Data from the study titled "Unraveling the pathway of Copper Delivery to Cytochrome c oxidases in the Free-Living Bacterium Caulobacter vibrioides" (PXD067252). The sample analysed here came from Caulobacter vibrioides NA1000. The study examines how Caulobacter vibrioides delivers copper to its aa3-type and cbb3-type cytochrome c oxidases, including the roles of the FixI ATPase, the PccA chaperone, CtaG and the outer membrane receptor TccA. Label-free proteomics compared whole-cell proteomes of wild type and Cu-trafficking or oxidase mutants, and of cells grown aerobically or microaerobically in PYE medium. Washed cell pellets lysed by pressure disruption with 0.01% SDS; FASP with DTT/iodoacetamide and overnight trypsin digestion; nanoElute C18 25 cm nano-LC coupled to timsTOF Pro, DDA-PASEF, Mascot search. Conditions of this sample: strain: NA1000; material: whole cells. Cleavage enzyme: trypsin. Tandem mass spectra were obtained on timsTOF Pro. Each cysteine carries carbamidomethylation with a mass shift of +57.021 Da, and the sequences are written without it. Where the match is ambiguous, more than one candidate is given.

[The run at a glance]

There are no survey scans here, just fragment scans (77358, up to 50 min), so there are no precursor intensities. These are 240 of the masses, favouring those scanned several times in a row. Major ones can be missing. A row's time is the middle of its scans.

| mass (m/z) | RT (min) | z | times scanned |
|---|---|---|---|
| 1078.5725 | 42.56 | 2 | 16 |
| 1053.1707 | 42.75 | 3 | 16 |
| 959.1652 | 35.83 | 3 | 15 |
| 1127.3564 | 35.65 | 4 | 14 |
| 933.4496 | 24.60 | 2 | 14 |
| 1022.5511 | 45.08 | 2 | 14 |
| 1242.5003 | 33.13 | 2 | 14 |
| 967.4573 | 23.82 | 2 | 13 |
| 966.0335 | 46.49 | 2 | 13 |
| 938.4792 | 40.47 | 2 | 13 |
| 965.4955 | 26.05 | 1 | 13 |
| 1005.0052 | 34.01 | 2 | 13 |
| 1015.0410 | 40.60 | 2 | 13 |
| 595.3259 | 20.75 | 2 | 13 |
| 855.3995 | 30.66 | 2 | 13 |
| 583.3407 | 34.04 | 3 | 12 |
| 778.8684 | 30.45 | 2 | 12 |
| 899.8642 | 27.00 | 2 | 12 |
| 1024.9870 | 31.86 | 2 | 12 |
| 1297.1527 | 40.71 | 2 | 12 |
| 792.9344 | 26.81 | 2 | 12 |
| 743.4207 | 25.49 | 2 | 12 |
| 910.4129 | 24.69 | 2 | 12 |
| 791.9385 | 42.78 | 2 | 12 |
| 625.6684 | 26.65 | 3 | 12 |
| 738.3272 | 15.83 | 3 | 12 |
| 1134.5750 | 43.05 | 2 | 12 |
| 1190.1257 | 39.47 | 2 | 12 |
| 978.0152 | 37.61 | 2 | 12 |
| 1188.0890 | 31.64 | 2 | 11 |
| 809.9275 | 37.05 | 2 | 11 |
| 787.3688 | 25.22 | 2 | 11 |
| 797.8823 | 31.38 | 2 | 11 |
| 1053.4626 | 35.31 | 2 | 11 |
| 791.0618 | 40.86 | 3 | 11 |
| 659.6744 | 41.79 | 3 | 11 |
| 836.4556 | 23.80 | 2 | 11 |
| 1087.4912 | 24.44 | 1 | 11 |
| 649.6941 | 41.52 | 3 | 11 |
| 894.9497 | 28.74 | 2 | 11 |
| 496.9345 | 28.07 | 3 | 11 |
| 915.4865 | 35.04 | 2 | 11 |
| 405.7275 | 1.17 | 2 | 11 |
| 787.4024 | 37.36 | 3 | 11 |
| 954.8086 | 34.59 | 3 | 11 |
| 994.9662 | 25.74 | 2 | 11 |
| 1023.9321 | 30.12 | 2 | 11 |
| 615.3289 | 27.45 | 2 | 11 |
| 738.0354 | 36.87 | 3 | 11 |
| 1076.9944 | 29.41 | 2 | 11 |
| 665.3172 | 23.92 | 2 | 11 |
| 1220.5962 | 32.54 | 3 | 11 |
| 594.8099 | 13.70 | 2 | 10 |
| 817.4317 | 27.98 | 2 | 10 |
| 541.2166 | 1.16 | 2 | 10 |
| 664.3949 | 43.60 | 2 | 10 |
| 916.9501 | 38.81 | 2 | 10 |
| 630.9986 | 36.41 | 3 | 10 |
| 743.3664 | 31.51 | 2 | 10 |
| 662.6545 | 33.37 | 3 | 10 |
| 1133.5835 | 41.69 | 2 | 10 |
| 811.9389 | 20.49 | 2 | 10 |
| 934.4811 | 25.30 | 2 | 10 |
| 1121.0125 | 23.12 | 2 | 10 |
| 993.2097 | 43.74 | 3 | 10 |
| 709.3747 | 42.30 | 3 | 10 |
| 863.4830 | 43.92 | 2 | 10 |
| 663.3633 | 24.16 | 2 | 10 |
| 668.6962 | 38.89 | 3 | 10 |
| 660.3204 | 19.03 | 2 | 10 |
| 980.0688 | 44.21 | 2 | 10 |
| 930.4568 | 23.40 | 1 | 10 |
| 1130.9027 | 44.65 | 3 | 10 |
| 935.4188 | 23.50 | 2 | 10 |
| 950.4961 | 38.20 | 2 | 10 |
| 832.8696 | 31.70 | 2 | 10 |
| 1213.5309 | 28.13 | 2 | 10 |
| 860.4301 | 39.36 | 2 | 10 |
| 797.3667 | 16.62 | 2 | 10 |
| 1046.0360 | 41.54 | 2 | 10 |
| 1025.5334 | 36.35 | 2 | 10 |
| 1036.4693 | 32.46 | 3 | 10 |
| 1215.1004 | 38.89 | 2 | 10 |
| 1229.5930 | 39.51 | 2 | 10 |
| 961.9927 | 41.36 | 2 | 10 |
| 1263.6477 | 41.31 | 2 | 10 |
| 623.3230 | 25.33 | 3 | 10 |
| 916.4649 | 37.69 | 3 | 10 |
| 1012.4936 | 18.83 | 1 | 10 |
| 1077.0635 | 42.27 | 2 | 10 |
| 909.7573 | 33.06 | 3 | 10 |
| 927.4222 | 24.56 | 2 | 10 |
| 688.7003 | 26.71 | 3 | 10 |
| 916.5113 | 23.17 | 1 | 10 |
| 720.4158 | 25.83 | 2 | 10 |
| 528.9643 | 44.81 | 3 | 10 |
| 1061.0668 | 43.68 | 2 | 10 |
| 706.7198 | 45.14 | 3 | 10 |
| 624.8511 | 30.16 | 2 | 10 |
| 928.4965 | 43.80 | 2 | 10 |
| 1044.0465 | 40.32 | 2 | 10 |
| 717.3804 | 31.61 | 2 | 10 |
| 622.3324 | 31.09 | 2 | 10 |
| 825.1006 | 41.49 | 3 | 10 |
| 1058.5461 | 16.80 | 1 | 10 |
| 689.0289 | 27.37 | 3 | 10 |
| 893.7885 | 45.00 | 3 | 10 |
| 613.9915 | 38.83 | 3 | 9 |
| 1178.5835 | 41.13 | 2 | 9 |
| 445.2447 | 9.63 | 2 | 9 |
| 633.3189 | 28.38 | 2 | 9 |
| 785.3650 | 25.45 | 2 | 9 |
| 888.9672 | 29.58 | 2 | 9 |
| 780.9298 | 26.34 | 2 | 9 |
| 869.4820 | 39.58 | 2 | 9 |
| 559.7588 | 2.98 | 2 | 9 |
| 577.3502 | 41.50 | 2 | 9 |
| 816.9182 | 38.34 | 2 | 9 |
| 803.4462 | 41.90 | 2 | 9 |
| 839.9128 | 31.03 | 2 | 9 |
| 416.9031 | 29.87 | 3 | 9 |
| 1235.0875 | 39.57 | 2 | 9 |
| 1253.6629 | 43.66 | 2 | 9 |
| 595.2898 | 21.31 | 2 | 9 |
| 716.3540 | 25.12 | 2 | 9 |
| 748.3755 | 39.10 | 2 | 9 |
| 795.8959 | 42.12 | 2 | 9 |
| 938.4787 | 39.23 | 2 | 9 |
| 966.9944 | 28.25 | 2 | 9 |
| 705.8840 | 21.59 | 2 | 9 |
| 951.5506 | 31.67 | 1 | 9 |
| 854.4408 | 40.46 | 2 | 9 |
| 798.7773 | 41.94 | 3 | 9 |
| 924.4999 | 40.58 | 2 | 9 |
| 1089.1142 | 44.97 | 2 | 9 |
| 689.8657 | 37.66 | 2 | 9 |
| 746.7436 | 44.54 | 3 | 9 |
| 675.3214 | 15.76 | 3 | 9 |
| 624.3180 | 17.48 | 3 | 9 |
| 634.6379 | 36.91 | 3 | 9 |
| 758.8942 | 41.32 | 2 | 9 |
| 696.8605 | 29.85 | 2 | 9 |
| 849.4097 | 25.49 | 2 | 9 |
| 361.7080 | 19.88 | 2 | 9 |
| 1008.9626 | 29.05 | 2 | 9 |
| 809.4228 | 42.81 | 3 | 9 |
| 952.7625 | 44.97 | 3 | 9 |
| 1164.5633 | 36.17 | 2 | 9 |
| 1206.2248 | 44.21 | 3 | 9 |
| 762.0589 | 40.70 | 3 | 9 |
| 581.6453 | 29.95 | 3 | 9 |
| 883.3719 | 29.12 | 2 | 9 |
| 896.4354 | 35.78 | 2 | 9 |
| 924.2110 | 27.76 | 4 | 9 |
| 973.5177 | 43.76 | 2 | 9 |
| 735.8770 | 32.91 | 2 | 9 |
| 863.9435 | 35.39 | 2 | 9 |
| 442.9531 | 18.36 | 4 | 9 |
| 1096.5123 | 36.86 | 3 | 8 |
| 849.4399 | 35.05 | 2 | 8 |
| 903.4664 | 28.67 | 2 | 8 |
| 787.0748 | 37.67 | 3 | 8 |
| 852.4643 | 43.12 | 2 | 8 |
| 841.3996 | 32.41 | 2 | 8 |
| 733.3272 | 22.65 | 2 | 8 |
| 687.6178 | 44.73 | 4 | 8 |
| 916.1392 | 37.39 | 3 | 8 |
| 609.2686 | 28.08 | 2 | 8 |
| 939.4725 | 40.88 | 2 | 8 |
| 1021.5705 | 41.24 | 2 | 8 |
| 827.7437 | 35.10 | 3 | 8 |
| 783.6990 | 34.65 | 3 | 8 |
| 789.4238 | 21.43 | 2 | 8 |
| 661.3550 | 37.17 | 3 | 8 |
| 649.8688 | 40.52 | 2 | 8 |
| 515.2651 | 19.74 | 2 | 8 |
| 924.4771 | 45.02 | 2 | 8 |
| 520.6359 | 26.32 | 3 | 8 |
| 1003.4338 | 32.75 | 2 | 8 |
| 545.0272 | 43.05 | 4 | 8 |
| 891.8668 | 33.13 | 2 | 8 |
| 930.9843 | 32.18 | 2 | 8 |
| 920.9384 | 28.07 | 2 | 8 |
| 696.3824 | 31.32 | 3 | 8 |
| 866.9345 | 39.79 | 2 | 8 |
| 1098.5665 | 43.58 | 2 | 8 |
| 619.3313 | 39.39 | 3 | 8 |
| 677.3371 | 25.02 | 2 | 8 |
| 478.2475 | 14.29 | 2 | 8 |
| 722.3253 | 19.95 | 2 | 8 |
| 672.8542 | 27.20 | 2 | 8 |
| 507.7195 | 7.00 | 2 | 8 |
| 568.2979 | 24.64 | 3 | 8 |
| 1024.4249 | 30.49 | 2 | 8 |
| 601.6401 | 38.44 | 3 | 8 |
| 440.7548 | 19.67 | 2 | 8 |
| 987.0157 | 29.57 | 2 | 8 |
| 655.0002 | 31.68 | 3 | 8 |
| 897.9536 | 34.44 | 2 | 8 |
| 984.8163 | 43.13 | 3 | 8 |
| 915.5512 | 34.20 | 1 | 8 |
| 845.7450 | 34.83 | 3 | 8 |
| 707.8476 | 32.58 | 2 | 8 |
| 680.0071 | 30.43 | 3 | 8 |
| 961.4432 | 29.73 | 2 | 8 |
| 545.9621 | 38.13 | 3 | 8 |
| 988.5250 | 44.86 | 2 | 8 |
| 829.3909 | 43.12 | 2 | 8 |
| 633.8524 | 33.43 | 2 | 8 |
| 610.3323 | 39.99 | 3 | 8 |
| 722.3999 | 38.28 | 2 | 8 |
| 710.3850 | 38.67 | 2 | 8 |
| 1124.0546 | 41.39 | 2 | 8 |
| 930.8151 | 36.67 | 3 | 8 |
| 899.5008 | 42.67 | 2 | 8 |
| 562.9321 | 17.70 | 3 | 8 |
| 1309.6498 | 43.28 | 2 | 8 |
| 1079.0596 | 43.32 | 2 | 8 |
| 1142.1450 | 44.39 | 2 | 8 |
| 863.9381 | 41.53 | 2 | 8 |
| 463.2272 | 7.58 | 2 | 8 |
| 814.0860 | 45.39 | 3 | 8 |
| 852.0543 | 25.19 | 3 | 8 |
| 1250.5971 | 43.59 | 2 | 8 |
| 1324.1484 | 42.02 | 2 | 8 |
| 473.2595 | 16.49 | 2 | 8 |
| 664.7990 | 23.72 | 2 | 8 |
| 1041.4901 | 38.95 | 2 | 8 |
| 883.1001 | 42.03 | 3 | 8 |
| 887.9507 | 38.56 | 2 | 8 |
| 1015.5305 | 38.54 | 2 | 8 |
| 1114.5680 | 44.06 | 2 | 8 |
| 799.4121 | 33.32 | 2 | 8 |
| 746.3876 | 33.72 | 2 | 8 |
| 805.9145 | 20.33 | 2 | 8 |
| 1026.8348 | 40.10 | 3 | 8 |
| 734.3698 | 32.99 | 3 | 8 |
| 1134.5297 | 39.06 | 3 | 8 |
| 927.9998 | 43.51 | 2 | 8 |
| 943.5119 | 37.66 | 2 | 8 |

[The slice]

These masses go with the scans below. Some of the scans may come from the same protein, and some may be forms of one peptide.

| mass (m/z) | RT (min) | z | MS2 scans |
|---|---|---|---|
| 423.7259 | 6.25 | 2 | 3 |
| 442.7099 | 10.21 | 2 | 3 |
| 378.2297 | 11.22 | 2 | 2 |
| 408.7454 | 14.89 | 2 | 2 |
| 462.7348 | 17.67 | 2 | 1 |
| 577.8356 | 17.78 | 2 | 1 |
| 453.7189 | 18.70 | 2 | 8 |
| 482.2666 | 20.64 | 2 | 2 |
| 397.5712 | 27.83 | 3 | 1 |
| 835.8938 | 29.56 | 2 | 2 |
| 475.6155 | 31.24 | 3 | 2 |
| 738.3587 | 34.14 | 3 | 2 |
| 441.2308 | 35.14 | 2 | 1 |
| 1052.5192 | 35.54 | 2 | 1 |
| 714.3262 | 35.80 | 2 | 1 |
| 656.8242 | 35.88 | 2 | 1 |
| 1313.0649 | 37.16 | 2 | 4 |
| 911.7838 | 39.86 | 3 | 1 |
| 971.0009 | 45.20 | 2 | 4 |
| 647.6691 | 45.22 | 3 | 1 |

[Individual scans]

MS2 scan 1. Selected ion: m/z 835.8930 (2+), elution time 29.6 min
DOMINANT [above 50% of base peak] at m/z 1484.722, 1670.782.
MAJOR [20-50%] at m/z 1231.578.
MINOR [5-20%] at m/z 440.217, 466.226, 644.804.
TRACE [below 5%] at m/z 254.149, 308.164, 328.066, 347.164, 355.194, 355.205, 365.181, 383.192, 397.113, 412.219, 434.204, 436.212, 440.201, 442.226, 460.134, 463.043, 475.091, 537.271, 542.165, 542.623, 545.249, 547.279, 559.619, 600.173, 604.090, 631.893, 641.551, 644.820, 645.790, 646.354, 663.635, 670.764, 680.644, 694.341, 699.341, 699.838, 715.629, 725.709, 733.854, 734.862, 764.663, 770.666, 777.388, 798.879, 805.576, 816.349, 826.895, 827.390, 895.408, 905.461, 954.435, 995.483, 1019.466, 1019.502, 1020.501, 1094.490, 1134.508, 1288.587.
Plausible peptides:
- GEPVGPN(+0.98)GGQMVISGDR	98%
Protein: Histidinol-phosphatase (CCNA_02335, A0A0H3CA67)
Fragment ions: 1484.722 is y15, 1670.782 is precursor, 1231.578 is y12, 644.804 is y13++, 440.217 is b5, 383.192 is b4, 1288.587 is y13, 827.390 is precursor-NH3++, 905.461 is y8, 547.279 is y5, 777.388 is y7, 826.895 is precursor-H2O++, 1134.508 is y11, 798.879 is y16-NH3++, 434.204 is y4, 537.271 is b6, 347.164 is y3, 1019.502 is y10, 254.149 is int(PVG), 733.854 is y15-H2O++, 694.341 is y14++, 412.219 is a5, 646.354 is y6, 365.181 is b4-H2O

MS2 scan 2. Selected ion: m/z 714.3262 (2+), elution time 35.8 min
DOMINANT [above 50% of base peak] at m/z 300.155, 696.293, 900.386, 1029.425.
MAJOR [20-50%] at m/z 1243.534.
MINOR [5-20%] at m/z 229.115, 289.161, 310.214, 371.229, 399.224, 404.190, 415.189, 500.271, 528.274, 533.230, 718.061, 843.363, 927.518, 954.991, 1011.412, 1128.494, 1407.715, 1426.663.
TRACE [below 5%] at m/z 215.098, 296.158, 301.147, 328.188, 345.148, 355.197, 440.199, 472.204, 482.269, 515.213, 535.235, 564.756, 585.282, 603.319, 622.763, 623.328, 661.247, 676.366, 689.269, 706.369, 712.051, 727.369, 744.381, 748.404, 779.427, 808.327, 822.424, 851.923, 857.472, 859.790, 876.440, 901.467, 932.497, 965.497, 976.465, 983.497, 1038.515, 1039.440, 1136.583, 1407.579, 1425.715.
Plausible peptides:
- ALDVEGFYEDGGR	99%
Protein: Bifunctional uridylyltransferase/uridylyl-removing enzyme (glnD, B8GWX0)
Fragment ions: 900.386 is y8, 1029.425 is y9, 696.293 is y6, 300.155 is b3, 1243.534 is y11, 404.190 is y4, 843.363 is y7, 399.224 is b4, 1128.494 is y10, 533.230 is y5, 371.229 is a4, 289.161 is y3, 528.274 is b5, 1011.412 is y9-H2O, 500.271 is a5, 515.213 is y9++, 585.282 is b6, 564.756 is y10++, 328.188 is int(LDV)

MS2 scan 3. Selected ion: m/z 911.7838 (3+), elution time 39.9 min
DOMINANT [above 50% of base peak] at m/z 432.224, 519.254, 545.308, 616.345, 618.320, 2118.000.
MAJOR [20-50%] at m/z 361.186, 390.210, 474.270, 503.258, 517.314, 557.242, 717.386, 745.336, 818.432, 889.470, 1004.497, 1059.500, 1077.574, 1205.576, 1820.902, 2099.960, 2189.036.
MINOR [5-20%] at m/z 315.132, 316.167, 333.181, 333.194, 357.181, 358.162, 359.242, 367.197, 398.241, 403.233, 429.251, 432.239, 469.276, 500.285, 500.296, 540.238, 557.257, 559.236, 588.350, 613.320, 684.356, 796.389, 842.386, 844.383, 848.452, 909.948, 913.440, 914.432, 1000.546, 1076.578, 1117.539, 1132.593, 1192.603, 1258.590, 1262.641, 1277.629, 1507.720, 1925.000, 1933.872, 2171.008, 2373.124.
Plausible peptides:
- AAAFAIAPSVTIDNDASNDATVVEASGR	99%
Protein: Bifunctional uridylyltransferase/uridylyl-removing enzyme (glnD, B8GWX0)
Fragment ions: 2118.000 is y21, 545.308 is b6, 618.320 is y6, 616.345 is b7, 432.224 is b5, 519.254 is y5, 1059.500 is y21++, 2189.036 is y22, 818.432 is y8, 717.386 is y7, 1004.497 is y10, 889.470 is y9, 361.186 is b4, 390.210 is y4, 1205.576 is y12, 2099.960 is y21-H2O, 517.314 is a6, 403.233 is int(AFAI), 2171.008 is y22-H2O, 333.194 is a4, 588.350 is a7, 613.320 is int(PSVTID), 2373.124 is y24, 1258.590 is y13-H2O, 1000.546 is b11

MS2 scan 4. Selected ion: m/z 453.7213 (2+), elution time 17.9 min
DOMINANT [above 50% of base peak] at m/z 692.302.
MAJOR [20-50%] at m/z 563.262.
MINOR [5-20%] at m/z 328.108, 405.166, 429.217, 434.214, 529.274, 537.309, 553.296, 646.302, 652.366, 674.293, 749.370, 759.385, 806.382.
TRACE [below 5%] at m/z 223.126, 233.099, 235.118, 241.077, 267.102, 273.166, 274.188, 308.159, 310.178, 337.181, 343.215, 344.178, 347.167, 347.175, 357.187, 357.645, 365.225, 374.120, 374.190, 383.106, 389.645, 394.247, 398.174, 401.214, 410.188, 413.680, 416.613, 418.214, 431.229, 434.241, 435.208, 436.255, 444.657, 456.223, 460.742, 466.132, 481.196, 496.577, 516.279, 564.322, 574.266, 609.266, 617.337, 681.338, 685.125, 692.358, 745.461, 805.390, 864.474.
Plausible peptides:
- TIEECVR	99%
Protein: Bifunctional uridylyltransferase/uridylyl-removing enzyme (glnD, B8GWX0)
Fragment ions: 692.302 is y5, 563.262 is y4, 674.293 is y5-H2O, 434.214 is y3, 274.188 is y2, 805.390 is y6, 344.178 is b3

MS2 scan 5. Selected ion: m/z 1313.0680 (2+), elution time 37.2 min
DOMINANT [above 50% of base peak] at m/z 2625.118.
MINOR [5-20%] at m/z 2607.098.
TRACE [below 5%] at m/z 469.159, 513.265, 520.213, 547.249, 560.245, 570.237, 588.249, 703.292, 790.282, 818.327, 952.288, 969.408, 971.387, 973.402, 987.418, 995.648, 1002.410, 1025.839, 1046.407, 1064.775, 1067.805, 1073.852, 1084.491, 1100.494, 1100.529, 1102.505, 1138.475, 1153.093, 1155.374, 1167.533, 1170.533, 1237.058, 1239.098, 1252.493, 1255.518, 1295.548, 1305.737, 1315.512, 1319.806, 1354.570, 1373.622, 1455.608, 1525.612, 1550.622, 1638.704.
Plausible peptides:
- ECANINDAVIATTDPDACFDGAER	60%
Protein: Histidinol-phosphatase (CCNA_02335, A0A0H3CA67), if the peptide is right
Fragment ions: 2625.118 is precursor, 987.418 is b9, 547.249 is y5, 1100.494 is b10, 1252.493 is y11, 969.408 is b9-H2O, 588.249 is b5, 570.237 is b5-H2O, 1525.612 is y14, 560.245 is a5, 1373.622 is b13, 1638.704 is y15

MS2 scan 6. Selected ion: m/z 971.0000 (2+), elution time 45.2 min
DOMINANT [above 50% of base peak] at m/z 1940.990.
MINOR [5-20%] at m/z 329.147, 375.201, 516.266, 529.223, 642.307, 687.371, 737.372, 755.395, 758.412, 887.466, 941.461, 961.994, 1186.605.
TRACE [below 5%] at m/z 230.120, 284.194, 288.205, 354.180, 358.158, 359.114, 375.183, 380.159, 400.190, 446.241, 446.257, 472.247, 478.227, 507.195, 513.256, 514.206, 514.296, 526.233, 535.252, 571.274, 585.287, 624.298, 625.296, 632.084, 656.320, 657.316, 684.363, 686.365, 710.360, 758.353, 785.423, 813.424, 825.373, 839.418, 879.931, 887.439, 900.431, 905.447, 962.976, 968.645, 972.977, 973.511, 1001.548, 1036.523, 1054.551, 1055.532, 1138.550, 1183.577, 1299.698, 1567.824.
Plausible peptides:
- IAVNDELGELEAGLAAAER	99%
Protein: Ribosomal RNA small subunit methyltransferase H (rsmH, B8H0A2)
Fragment ions: 1940.990 is precursor, 758.412 is y8, 329.147 is int(VND), 642.307 is b6, 737.372 is b7-H2O, 375.201 is y3, 887.466 is y9, 961.994 is precursor-H2O++, 1186.605 is y12, 941.461 is b9, 755.395 is b7, 687.371 is y7, 446.241 is y4, 1183.577 is b11, 284.194 is b3, 905.447 is y18-H2O++, 1299.698 is y13, 585.287 is y12-NH3++, 1054.551 is b10, 624.298 is b6-H2O, 1036.523 is b10-H2O

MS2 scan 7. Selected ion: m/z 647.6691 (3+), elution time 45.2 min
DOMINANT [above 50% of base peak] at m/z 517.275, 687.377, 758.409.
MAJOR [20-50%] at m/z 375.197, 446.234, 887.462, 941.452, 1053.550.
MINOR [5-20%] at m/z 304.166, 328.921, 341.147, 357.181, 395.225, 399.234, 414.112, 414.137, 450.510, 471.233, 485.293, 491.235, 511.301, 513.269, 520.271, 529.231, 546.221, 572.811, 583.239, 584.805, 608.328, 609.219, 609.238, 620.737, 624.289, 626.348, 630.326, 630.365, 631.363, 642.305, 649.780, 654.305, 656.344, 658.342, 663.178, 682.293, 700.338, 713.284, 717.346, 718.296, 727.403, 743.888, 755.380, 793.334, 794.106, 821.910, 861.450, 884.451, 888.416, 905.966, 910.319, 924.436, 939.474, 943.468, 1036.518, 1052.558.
Same neutral mass as scan 6, in a different charge state and at about the same time. Recurring here: that scan's b6, b7, b9, y3, y4, y7, y8 and y9.
Plausible peptides:
- IAVNDELGELEAGLAAAER	99%
Protein: Ribosomal RNA small subunit methyltransferase H (rsmH, B8H0A2)
Fragment ions: 517.275 is y5, 687.377 is y7, 758.409 is y8, 446.234 is y4, 941.452 is b9, 887.462 is y9, 375.197 is y3, 513.269 is b5, 755.380 is b7, 630.365 is y6, 1036.518 is b10-H2O, 924.436 is b9-NH3, 584.805 is y12-H2O++, 624.289 is b6-H2O, 642.305 is b6, 304.166 is y2, 357.181 is y3-H2O

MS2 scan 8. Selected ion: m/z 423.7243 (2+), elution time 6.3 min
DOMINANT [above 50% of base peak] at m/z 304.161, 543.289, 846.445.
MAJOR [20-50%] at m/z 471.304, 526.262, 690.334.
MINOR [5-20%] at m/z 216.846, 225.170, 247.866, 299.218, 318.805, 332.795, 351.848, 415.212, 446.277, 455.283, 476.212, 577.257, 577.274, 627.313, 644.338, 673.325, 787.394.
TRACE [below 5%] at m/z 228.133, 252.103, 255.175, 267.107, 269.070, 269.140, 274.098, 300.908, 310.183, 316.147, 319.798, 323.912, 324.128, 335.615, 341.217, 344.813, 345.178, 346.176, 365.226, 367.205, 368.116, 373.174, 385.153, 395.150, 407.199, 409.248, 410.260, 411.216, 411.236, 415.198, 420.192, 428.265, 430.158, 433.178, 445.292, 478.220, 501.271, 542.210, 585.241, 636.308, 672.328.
Plausible peptides:
- RLTGDER	99%
Protein: Bifunctional uridylyltransferase/uridylyl-removing enzyme (glnD, B8GWX0)
Fragment ions: 846.445 is precursor, 543.289 is b5, 304.161 is y2, 526.262 is b5-NH3, 690.334 is y6, 415.212 is precursor-NH3++, 644.338 is a6, 673.325 is y6-NH3, 577.257 is y5, 476.212 is y4, 411.236 is b4-NH3, 428.265 is b4, 672.328 is b6

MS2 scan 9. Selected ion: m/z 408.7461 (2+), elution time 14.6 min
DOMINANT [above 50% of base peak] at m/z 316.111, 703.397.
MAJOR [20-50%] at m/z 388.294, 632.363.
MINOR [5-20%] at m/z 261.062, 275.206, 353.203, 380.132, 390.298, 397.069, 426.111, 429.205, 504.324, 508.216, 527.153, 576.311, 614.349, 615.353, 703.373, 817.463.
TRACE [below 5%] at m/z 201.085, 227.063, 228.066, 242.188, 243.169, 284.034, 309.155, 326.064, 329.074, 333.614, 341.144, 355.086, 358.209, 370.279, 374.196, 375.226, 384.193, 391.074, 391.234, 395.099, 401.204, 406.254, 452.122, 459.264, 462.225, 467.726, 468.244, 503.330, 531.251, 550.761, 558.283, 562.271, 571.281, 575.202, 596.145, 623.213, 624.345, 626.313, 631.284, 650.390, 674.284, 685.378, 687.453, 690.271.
Plausible peptides:
- LAEDLKK	85%
Protein: Bifunctional uridylyltransferase/uridylyl-removing enzyme (glnD, B8GWX0)
Fragment ions: 703.397 is y6, 632.363 is y5, 388.294 is y3, 275.206 is y2, 614.349 is y5-H2O, 429.205 is b4, 401.204 is a4, 685.378 is y6-H2O, 370.279 is y3-H2O

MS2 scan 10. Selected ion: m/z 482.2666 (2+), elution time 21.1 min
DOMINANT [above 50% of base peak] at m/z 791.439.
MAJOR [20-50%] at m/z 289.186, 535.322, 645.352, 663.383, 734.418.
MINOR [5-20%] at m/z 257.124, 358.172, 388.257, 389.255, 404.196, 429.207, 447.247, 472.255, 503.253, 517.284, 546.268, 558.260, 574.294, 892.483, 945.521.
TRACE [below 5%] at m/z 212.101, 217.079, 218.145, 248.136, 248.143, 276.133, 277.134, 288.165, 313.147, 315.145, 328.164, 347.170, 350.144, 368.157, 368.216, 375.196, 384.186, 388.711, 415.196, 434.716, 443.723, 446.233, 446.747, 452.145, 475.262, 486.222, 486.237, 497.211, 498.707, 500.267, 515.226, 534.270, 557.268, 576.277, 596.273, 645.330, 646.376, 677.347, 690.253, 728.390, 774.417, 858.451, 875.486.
Plausible peptides:
- ATGAQFVAAK	99%
Protein: Bifunctional uridylyltransferase/uridylyl-removing enzyme (glnD, B8GWX0)
Fragment ions: 791.439 is y8, 535.322 is y5, 663.383 is y6, 734.418 is y7, 289.186 is y3, 892.483 is y9, 388.257 is y4, 429.207 is b5, 358.172 is int(TGAQ), 257.124 is int(GAQ), 558.260 is b6-H2O, 276.133 is int(QF), 212.101 is b3-H2O, 446.747 is y9++, 774.417 is y8-NH3, 576.277 is b6, 347.170 is int(AQF)

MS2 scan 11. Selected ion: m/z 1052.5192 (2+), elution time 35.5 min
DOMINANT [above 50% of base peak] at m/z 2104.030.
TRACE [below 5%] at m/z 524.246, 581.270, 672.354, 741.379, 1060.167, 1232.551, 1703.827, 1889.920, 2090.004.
Plausible peptides:
- TLADSALSIQSAHIDGYGER	90%
Protein: Bifunctional uridylyltransferase/uridylyl-removing enzyme (glnD, B8GWX0)
Fragment ions: 2104.030 is precursor, 581.270 is y5, 1703.827 is y16, 741.379 is b8-H2O, 1232.551 is y11, 672.354 is b7, 1889.920 is y18, 524.246 is y4

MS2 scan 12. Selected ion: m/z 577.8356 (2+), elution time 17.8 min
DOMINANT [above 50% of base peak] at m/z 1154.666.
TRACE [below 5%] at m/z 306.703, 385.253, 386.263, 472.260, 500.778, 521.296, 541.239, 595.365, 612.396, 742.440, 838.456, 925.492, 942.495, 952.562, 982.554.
Plausible peptides:
- LVSGGEARPIR	90%
Protein: Histidinol-phosphatase (CCNA_02335, A0A0H3CA67)
Fragment ions: 1154.666 is precursor, 925.492 is y9-NH3, 306.703 is y5++, 521.296 is y10++, 942.495 is y9, 385.253 is y3, 612.396 is y5, 838.456 is y8-NH3, 595.365 is y5-NH3

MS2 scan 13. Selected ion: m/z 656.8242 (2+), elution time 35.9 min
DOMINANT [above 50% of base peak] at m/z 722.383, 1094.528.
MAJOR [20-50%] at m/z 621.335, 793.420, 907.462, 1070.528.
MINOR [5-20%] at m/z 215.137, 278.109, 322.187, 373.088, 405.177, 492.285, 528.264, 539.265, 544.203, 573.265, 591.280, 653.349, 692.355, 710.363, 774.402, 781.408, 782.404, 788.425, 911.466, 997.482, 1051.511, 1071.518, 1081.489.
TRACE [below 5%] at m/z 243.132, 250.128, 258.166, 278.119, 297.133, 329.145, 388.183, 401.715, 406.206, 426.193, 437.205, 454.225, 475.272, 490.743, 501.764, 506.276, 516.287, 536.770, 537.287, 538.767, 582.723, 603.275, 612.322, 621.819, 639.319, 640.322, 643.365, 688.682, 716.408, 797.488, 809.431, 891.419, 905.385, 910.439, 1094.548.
Plausible peptides:
- ELYNATEAVFR	90%
Protein: Bifunctional uridylyltransferase/uridylyl-removing enzyme (glnD, B8GWX0)
Fragment ions: 722.383 is y6, 793.420 is y7, 907.462 is y8, 621.335 is y5, 1070.528 is y9, 591.280 is b5, 215.137 is a2, 573.265 is b5-H2O, 322.187 is y2, 243.132 is b2, 388.183 is b3-H2O

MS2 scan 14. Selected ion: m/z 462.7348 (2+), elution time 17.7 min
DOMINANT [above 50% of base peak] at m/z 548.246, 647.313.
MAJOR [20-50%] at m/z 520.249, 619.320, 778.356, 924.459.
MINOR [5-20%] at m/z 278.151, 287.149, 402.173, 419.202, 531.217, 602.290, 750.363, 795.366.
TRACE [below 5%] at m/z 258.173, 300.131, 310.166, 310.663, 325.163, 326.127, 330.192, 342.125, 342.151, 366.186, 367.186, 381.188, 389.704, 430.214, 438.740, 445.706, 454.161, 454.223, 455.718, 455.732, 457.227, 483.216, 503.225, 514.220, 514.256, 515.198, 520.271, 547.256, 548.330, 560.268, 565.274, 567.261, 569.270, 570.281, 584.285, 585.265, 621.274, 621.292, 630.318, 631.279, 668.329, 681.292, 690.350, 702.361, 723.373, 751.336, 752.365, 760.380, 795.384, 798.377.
Plausible peptides:
- FRDEVMK	99%
Protein: Bifunctional uridylyltransferase/uridylyl-removing enzyme (glnD, B8GWX0)
Fragment ions: 548.246 is b4, 647.313 is b5, 924.459 is precursor, 520.249 is a4, 778.356 is b6, 619.320 is a5, 750.363 is a6, 419.202 is b3, 531.217 is b4-NH3, 287.149 is b2-NH3, 402.173 is b3-NH3, 278.151 is y2, 621.292 is y5, 454.223 is precursor-NH3++

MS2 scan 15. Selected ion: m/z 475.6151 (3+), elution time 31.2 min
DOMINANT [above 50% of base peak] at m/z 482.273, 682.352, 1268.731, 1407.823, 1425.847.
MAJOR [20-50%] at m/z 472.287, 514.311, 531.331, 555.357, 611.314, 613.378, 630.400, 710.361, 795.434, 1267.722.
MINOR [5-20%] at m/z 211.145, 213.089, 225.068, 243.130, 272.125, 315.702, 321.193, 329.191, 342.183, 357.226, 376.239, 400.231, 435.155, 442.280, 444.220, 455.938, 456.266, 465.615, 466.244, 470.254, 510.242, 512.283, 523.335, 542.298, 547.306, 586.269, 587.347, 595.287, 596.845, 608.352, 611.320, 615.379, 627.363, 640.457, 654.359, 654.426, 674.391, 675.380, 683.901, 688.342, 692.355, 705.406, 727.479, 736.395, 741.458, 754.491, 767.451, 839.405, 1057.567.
Plausible peptides:
- RPLDEALVSLRR	99%
Protein: Histidinol-phosphatase (CCNA_02335, A0A0H3CA67)
Fragment ions: 1268.731 is y11, 682.352 is b6, 482.273 is b4, 472.287 is y8++, 531.331 is y4, 514.311 is y4-NH3, 795.434 is b7, 613.378 is y5-NH3, 630.400 is y5, 611.314 is b5, 654.359 is a6, 357.226 is int(SLR), 211.145 is int(PL), 315.702 is y5++

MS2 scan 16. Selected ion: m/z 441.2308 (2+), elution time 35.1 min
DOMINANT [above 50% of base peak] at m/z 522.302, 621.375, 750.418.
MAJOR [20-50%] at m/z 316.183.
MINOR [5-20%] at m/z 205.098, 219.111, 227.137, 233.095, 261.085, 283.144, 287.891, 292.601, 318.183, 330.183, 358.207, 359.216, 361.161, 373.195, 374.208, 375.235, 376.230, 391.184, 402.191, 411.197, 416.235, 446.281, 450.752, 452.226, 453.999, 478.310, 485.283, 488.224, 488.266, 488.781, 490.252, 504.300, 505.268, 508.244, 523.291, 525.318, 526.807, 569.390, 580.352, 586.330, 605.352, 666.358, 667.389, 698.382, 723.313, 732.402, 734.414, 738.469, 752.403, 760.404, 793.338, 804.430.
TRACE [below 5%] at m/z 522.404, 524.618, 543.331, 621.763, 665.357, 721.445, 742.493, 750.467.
Plausible peptides:
- MEVFSIR	98%
Protein: Bifunctional uridylyltransferase/uridylyl-removing enzyme (glnD, B8GWX0)
Fragment ions: 522.302 is y4, 621.375 is y5, 750.418 is y6, 358.207 is y3-NH3, 233.095 is a2, 732.402 is y6-H2O, 375.235 is y3, 504.300 is y4-H2O, 505.268 is y4-NH3

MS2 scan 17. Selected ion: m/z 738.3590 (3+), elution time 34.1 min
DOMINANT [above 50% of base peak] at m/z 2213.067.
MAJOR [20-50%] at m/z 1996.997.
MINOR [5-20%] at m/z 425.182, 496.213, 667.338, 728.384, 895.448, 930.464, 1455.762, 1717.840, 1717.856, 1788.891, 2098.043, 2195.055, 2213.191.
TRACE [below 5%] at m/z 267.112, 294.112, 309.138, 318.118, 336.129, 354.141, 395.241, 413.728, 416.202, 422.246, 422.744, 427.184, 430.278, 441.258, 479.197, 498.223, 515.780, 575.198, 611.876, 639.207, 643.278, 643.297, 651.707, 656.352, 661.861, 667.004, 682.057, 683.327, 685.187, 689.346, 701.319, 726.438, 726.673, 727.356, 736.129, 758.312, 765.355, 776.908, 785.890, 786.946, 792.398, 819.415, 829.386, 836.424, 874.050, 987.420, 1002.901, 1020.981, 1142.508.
Plausible peptides:
- DTHAAFDPVTEADRGAEAAIR	90%
Protein: Histidinol-phosphatase (CCNA_02335, A0A0H3CA67)
Fragment ions: 2213.067 is precursor, 1996.997 is y19, 1455.762 is y14, 2098.043 is y20, 1788.891 is y17, 1717.856 is y16, 425.182 is b4, 496.213 is b5, 728.384 is y14++, 930.464 is y18++, 643.278 is b6, 785.890 is y15++, 758.312 is b7, 430.278 is y4, 336.129 is b3-H2O, 354.141 is b3, 413.728 is y8-NH3++, 422.246 is y8++

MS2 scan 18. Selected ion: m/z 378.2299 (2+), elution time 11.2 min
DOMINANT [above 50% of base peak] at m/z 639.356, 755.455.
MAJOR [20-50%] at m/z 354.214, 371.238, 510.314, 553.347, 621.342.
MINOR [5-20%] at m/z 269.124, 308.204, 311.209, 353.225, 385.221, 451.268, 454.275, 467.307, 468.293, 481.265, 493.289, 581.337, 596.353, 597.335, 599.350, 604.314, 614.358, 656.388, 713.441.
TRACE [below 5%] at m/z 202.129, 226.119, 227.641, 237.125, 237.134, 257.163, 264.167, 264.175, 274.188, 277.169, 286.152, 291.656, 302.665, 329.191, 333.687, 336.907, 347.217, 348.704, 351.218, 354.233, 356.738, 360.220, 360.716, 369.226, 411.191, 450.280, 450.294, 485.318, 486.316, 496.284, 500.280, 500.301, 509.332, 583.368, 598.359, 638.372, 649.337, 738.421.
Plausible peptides: no confident match

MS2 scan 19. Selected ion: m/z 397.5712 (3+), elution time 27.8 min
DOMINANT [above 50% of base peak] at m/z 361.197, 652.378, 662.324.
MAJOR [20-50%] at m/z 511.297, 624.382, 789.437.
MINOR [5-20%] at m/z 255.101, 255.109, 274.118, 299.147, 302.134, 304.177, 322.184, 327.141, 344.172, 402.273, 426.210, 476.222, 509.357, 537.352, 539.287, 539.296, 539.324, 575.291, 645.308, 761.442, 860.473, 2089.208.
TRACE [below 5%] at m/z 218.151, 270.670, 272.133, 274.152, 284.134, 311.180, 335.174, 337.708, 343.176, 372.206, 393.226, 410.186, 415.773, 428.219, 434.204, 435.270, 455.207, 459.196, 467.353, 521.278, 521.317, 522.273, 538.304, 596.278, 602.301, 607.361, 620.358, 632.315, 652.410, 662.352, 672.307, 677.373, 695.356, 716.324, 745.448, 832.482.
Plausible peptides:
- DRPGLLHALAK	99%
Protein: Bifunctional uridylyltransferase/uridylyl-removing enzyme (glnD, B8GWX0)
Fragment ions: 652.378 is b6, 511.297 is a5, 624.382 is a6, 789.437 is b7, 860.473 is b8, 761.442 is a7, 426.210 is b4, 539.296 is b5, 402.273 is y4, 255.109 is b2-NH3, 539.324 is y5, 272.133 is b2, 832.482 is a8, 393.226 is int(HALA), 652.410 is y6, 218.151 is y2, 435.270 is int(LLHA), 521.278 is b5-H2O, 522.273 is b5-NH3

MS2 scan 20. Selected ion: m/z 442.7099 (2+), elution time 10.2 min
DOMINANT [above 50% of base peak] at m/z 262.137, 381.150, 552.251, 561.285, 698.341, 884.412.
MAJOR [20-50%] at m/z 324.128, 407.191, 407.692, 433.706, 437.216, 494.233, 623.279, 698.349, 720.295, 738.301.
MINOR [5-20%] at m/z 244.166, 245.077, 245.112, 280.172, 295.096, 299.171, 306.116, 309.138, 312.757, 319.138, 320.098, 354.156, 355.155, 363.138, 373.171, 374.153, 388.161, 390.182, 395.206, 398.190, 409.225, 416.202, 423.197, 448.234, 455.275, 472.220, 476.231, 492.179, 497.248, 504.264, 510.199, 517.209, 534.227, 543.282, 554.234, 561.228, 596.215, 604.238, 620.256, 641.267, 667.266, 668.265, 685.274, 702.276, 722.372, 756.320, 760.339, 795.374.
Plausible peptides:
- ADHGLEDK	99%
Protein: Histidinol-phosphatase (CCNA_02335, A0A0H3CA67)
Fragment ions: 381.150 is b4, 561.285 is y5, 262.137 is y2, 884.412 is precursor, 720.295 is b7-H2O, 324.128 is b3, 698.349 is y6, 407.191 is y7++, 623.279 is b6, 433.706 is precursor-H2O++, 738.301 is b7, 494.233 is b5, 373.171 is y3-H2O, 543.282 is y5-H2O, 423.197 is int(DHGL), 363.138 is b4-H2O, 504.264 is y4, 245.112 is y2-NH3, 245.077 is int(ED), 306.116 is b3-H2O, 374.153 is y3-NH3

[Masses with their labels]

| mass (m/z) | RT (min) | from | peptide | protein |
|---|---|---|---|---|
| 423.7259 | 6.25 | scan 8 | RLTGDER | glnD |
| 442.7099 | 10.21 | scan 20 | ADHGLEDK | Histidinol-phosphatase (A0A0H3CA67) |
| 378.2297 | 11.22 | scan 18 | unknown | - |
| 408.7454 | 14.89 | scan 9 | LAEDLKK | glnD |
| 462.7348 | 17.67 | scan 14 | FRDEVMK | glnD |
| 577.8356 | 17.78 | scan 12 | LVSGGEARPIR | Histidinol-phosphatase (A0A0H3CA67) |
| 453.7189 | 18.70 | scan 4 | TIEECVR | glnD |
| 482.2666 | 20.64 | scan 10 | ATGAQFVAAK | glnD |
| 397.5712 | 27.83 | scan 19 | DRPGLLHALAK | glnD |
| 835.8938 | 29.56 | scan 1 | GEPVGPN(+0.98)GGQMVISGDR | Histidinol-phosphatase (A0A0H3CA67) |
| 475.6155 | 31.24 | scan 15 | RPLDEALVSLRR | Histidinol-phosphatase (A0A0H3CA67) |
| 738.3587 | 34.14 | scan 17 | DTHAAFDPVTEADRGAEAAIR | Histidinol-phosphatase (A0A0H3CA67) |
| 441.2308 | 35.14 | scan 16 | MEVFSIR | glnD |
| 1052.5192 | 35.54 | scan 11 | TLADSALSIQSAHIDGYGER | glnD |
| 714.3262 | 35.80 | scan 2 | ALDVEGFYEDGGR | glnD |
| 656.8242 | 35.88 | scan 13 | ELYNATEAVFR | glnD |
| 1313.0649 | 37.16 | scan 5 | ECANINDAVIATTDPDACFDGAER (uncertain) | Histidinol-phosphatase (A0A0H3CA67), if the peptide is right |
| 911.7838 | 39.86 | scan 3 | AAAFAIAPSVTIDNDASNDATVVEASGR | glnD |
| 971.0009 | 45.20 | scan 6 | IAVNDELGELEAGLAAAER | rsmH |
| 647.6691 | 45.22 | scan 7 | IAVNDELGELEAGLAAAER | rsmH |

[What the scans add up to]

- Scans 1, 12, 15, 17 and 20: 5 peptides of Histidinol-phosphatase (CCNA_02335, A0A0H3CA67). These scans cover residues 32-39, 48-68, 149-159 and 247-275 of its 278 residues. Scan 5 may belong here too.
- Scans 2, 3, 4, 8, 9, 10, 11, 13, 14, 16 and 19: 11 peptides of Bifunctional uridylyltransferase/uridylyl-removing enzyme (glnD, B8GWX0). These scans cover residues 161-167, 184-197, 199-215, 269-275, 378-390, 644-654 and 827-885 of its 940 residues.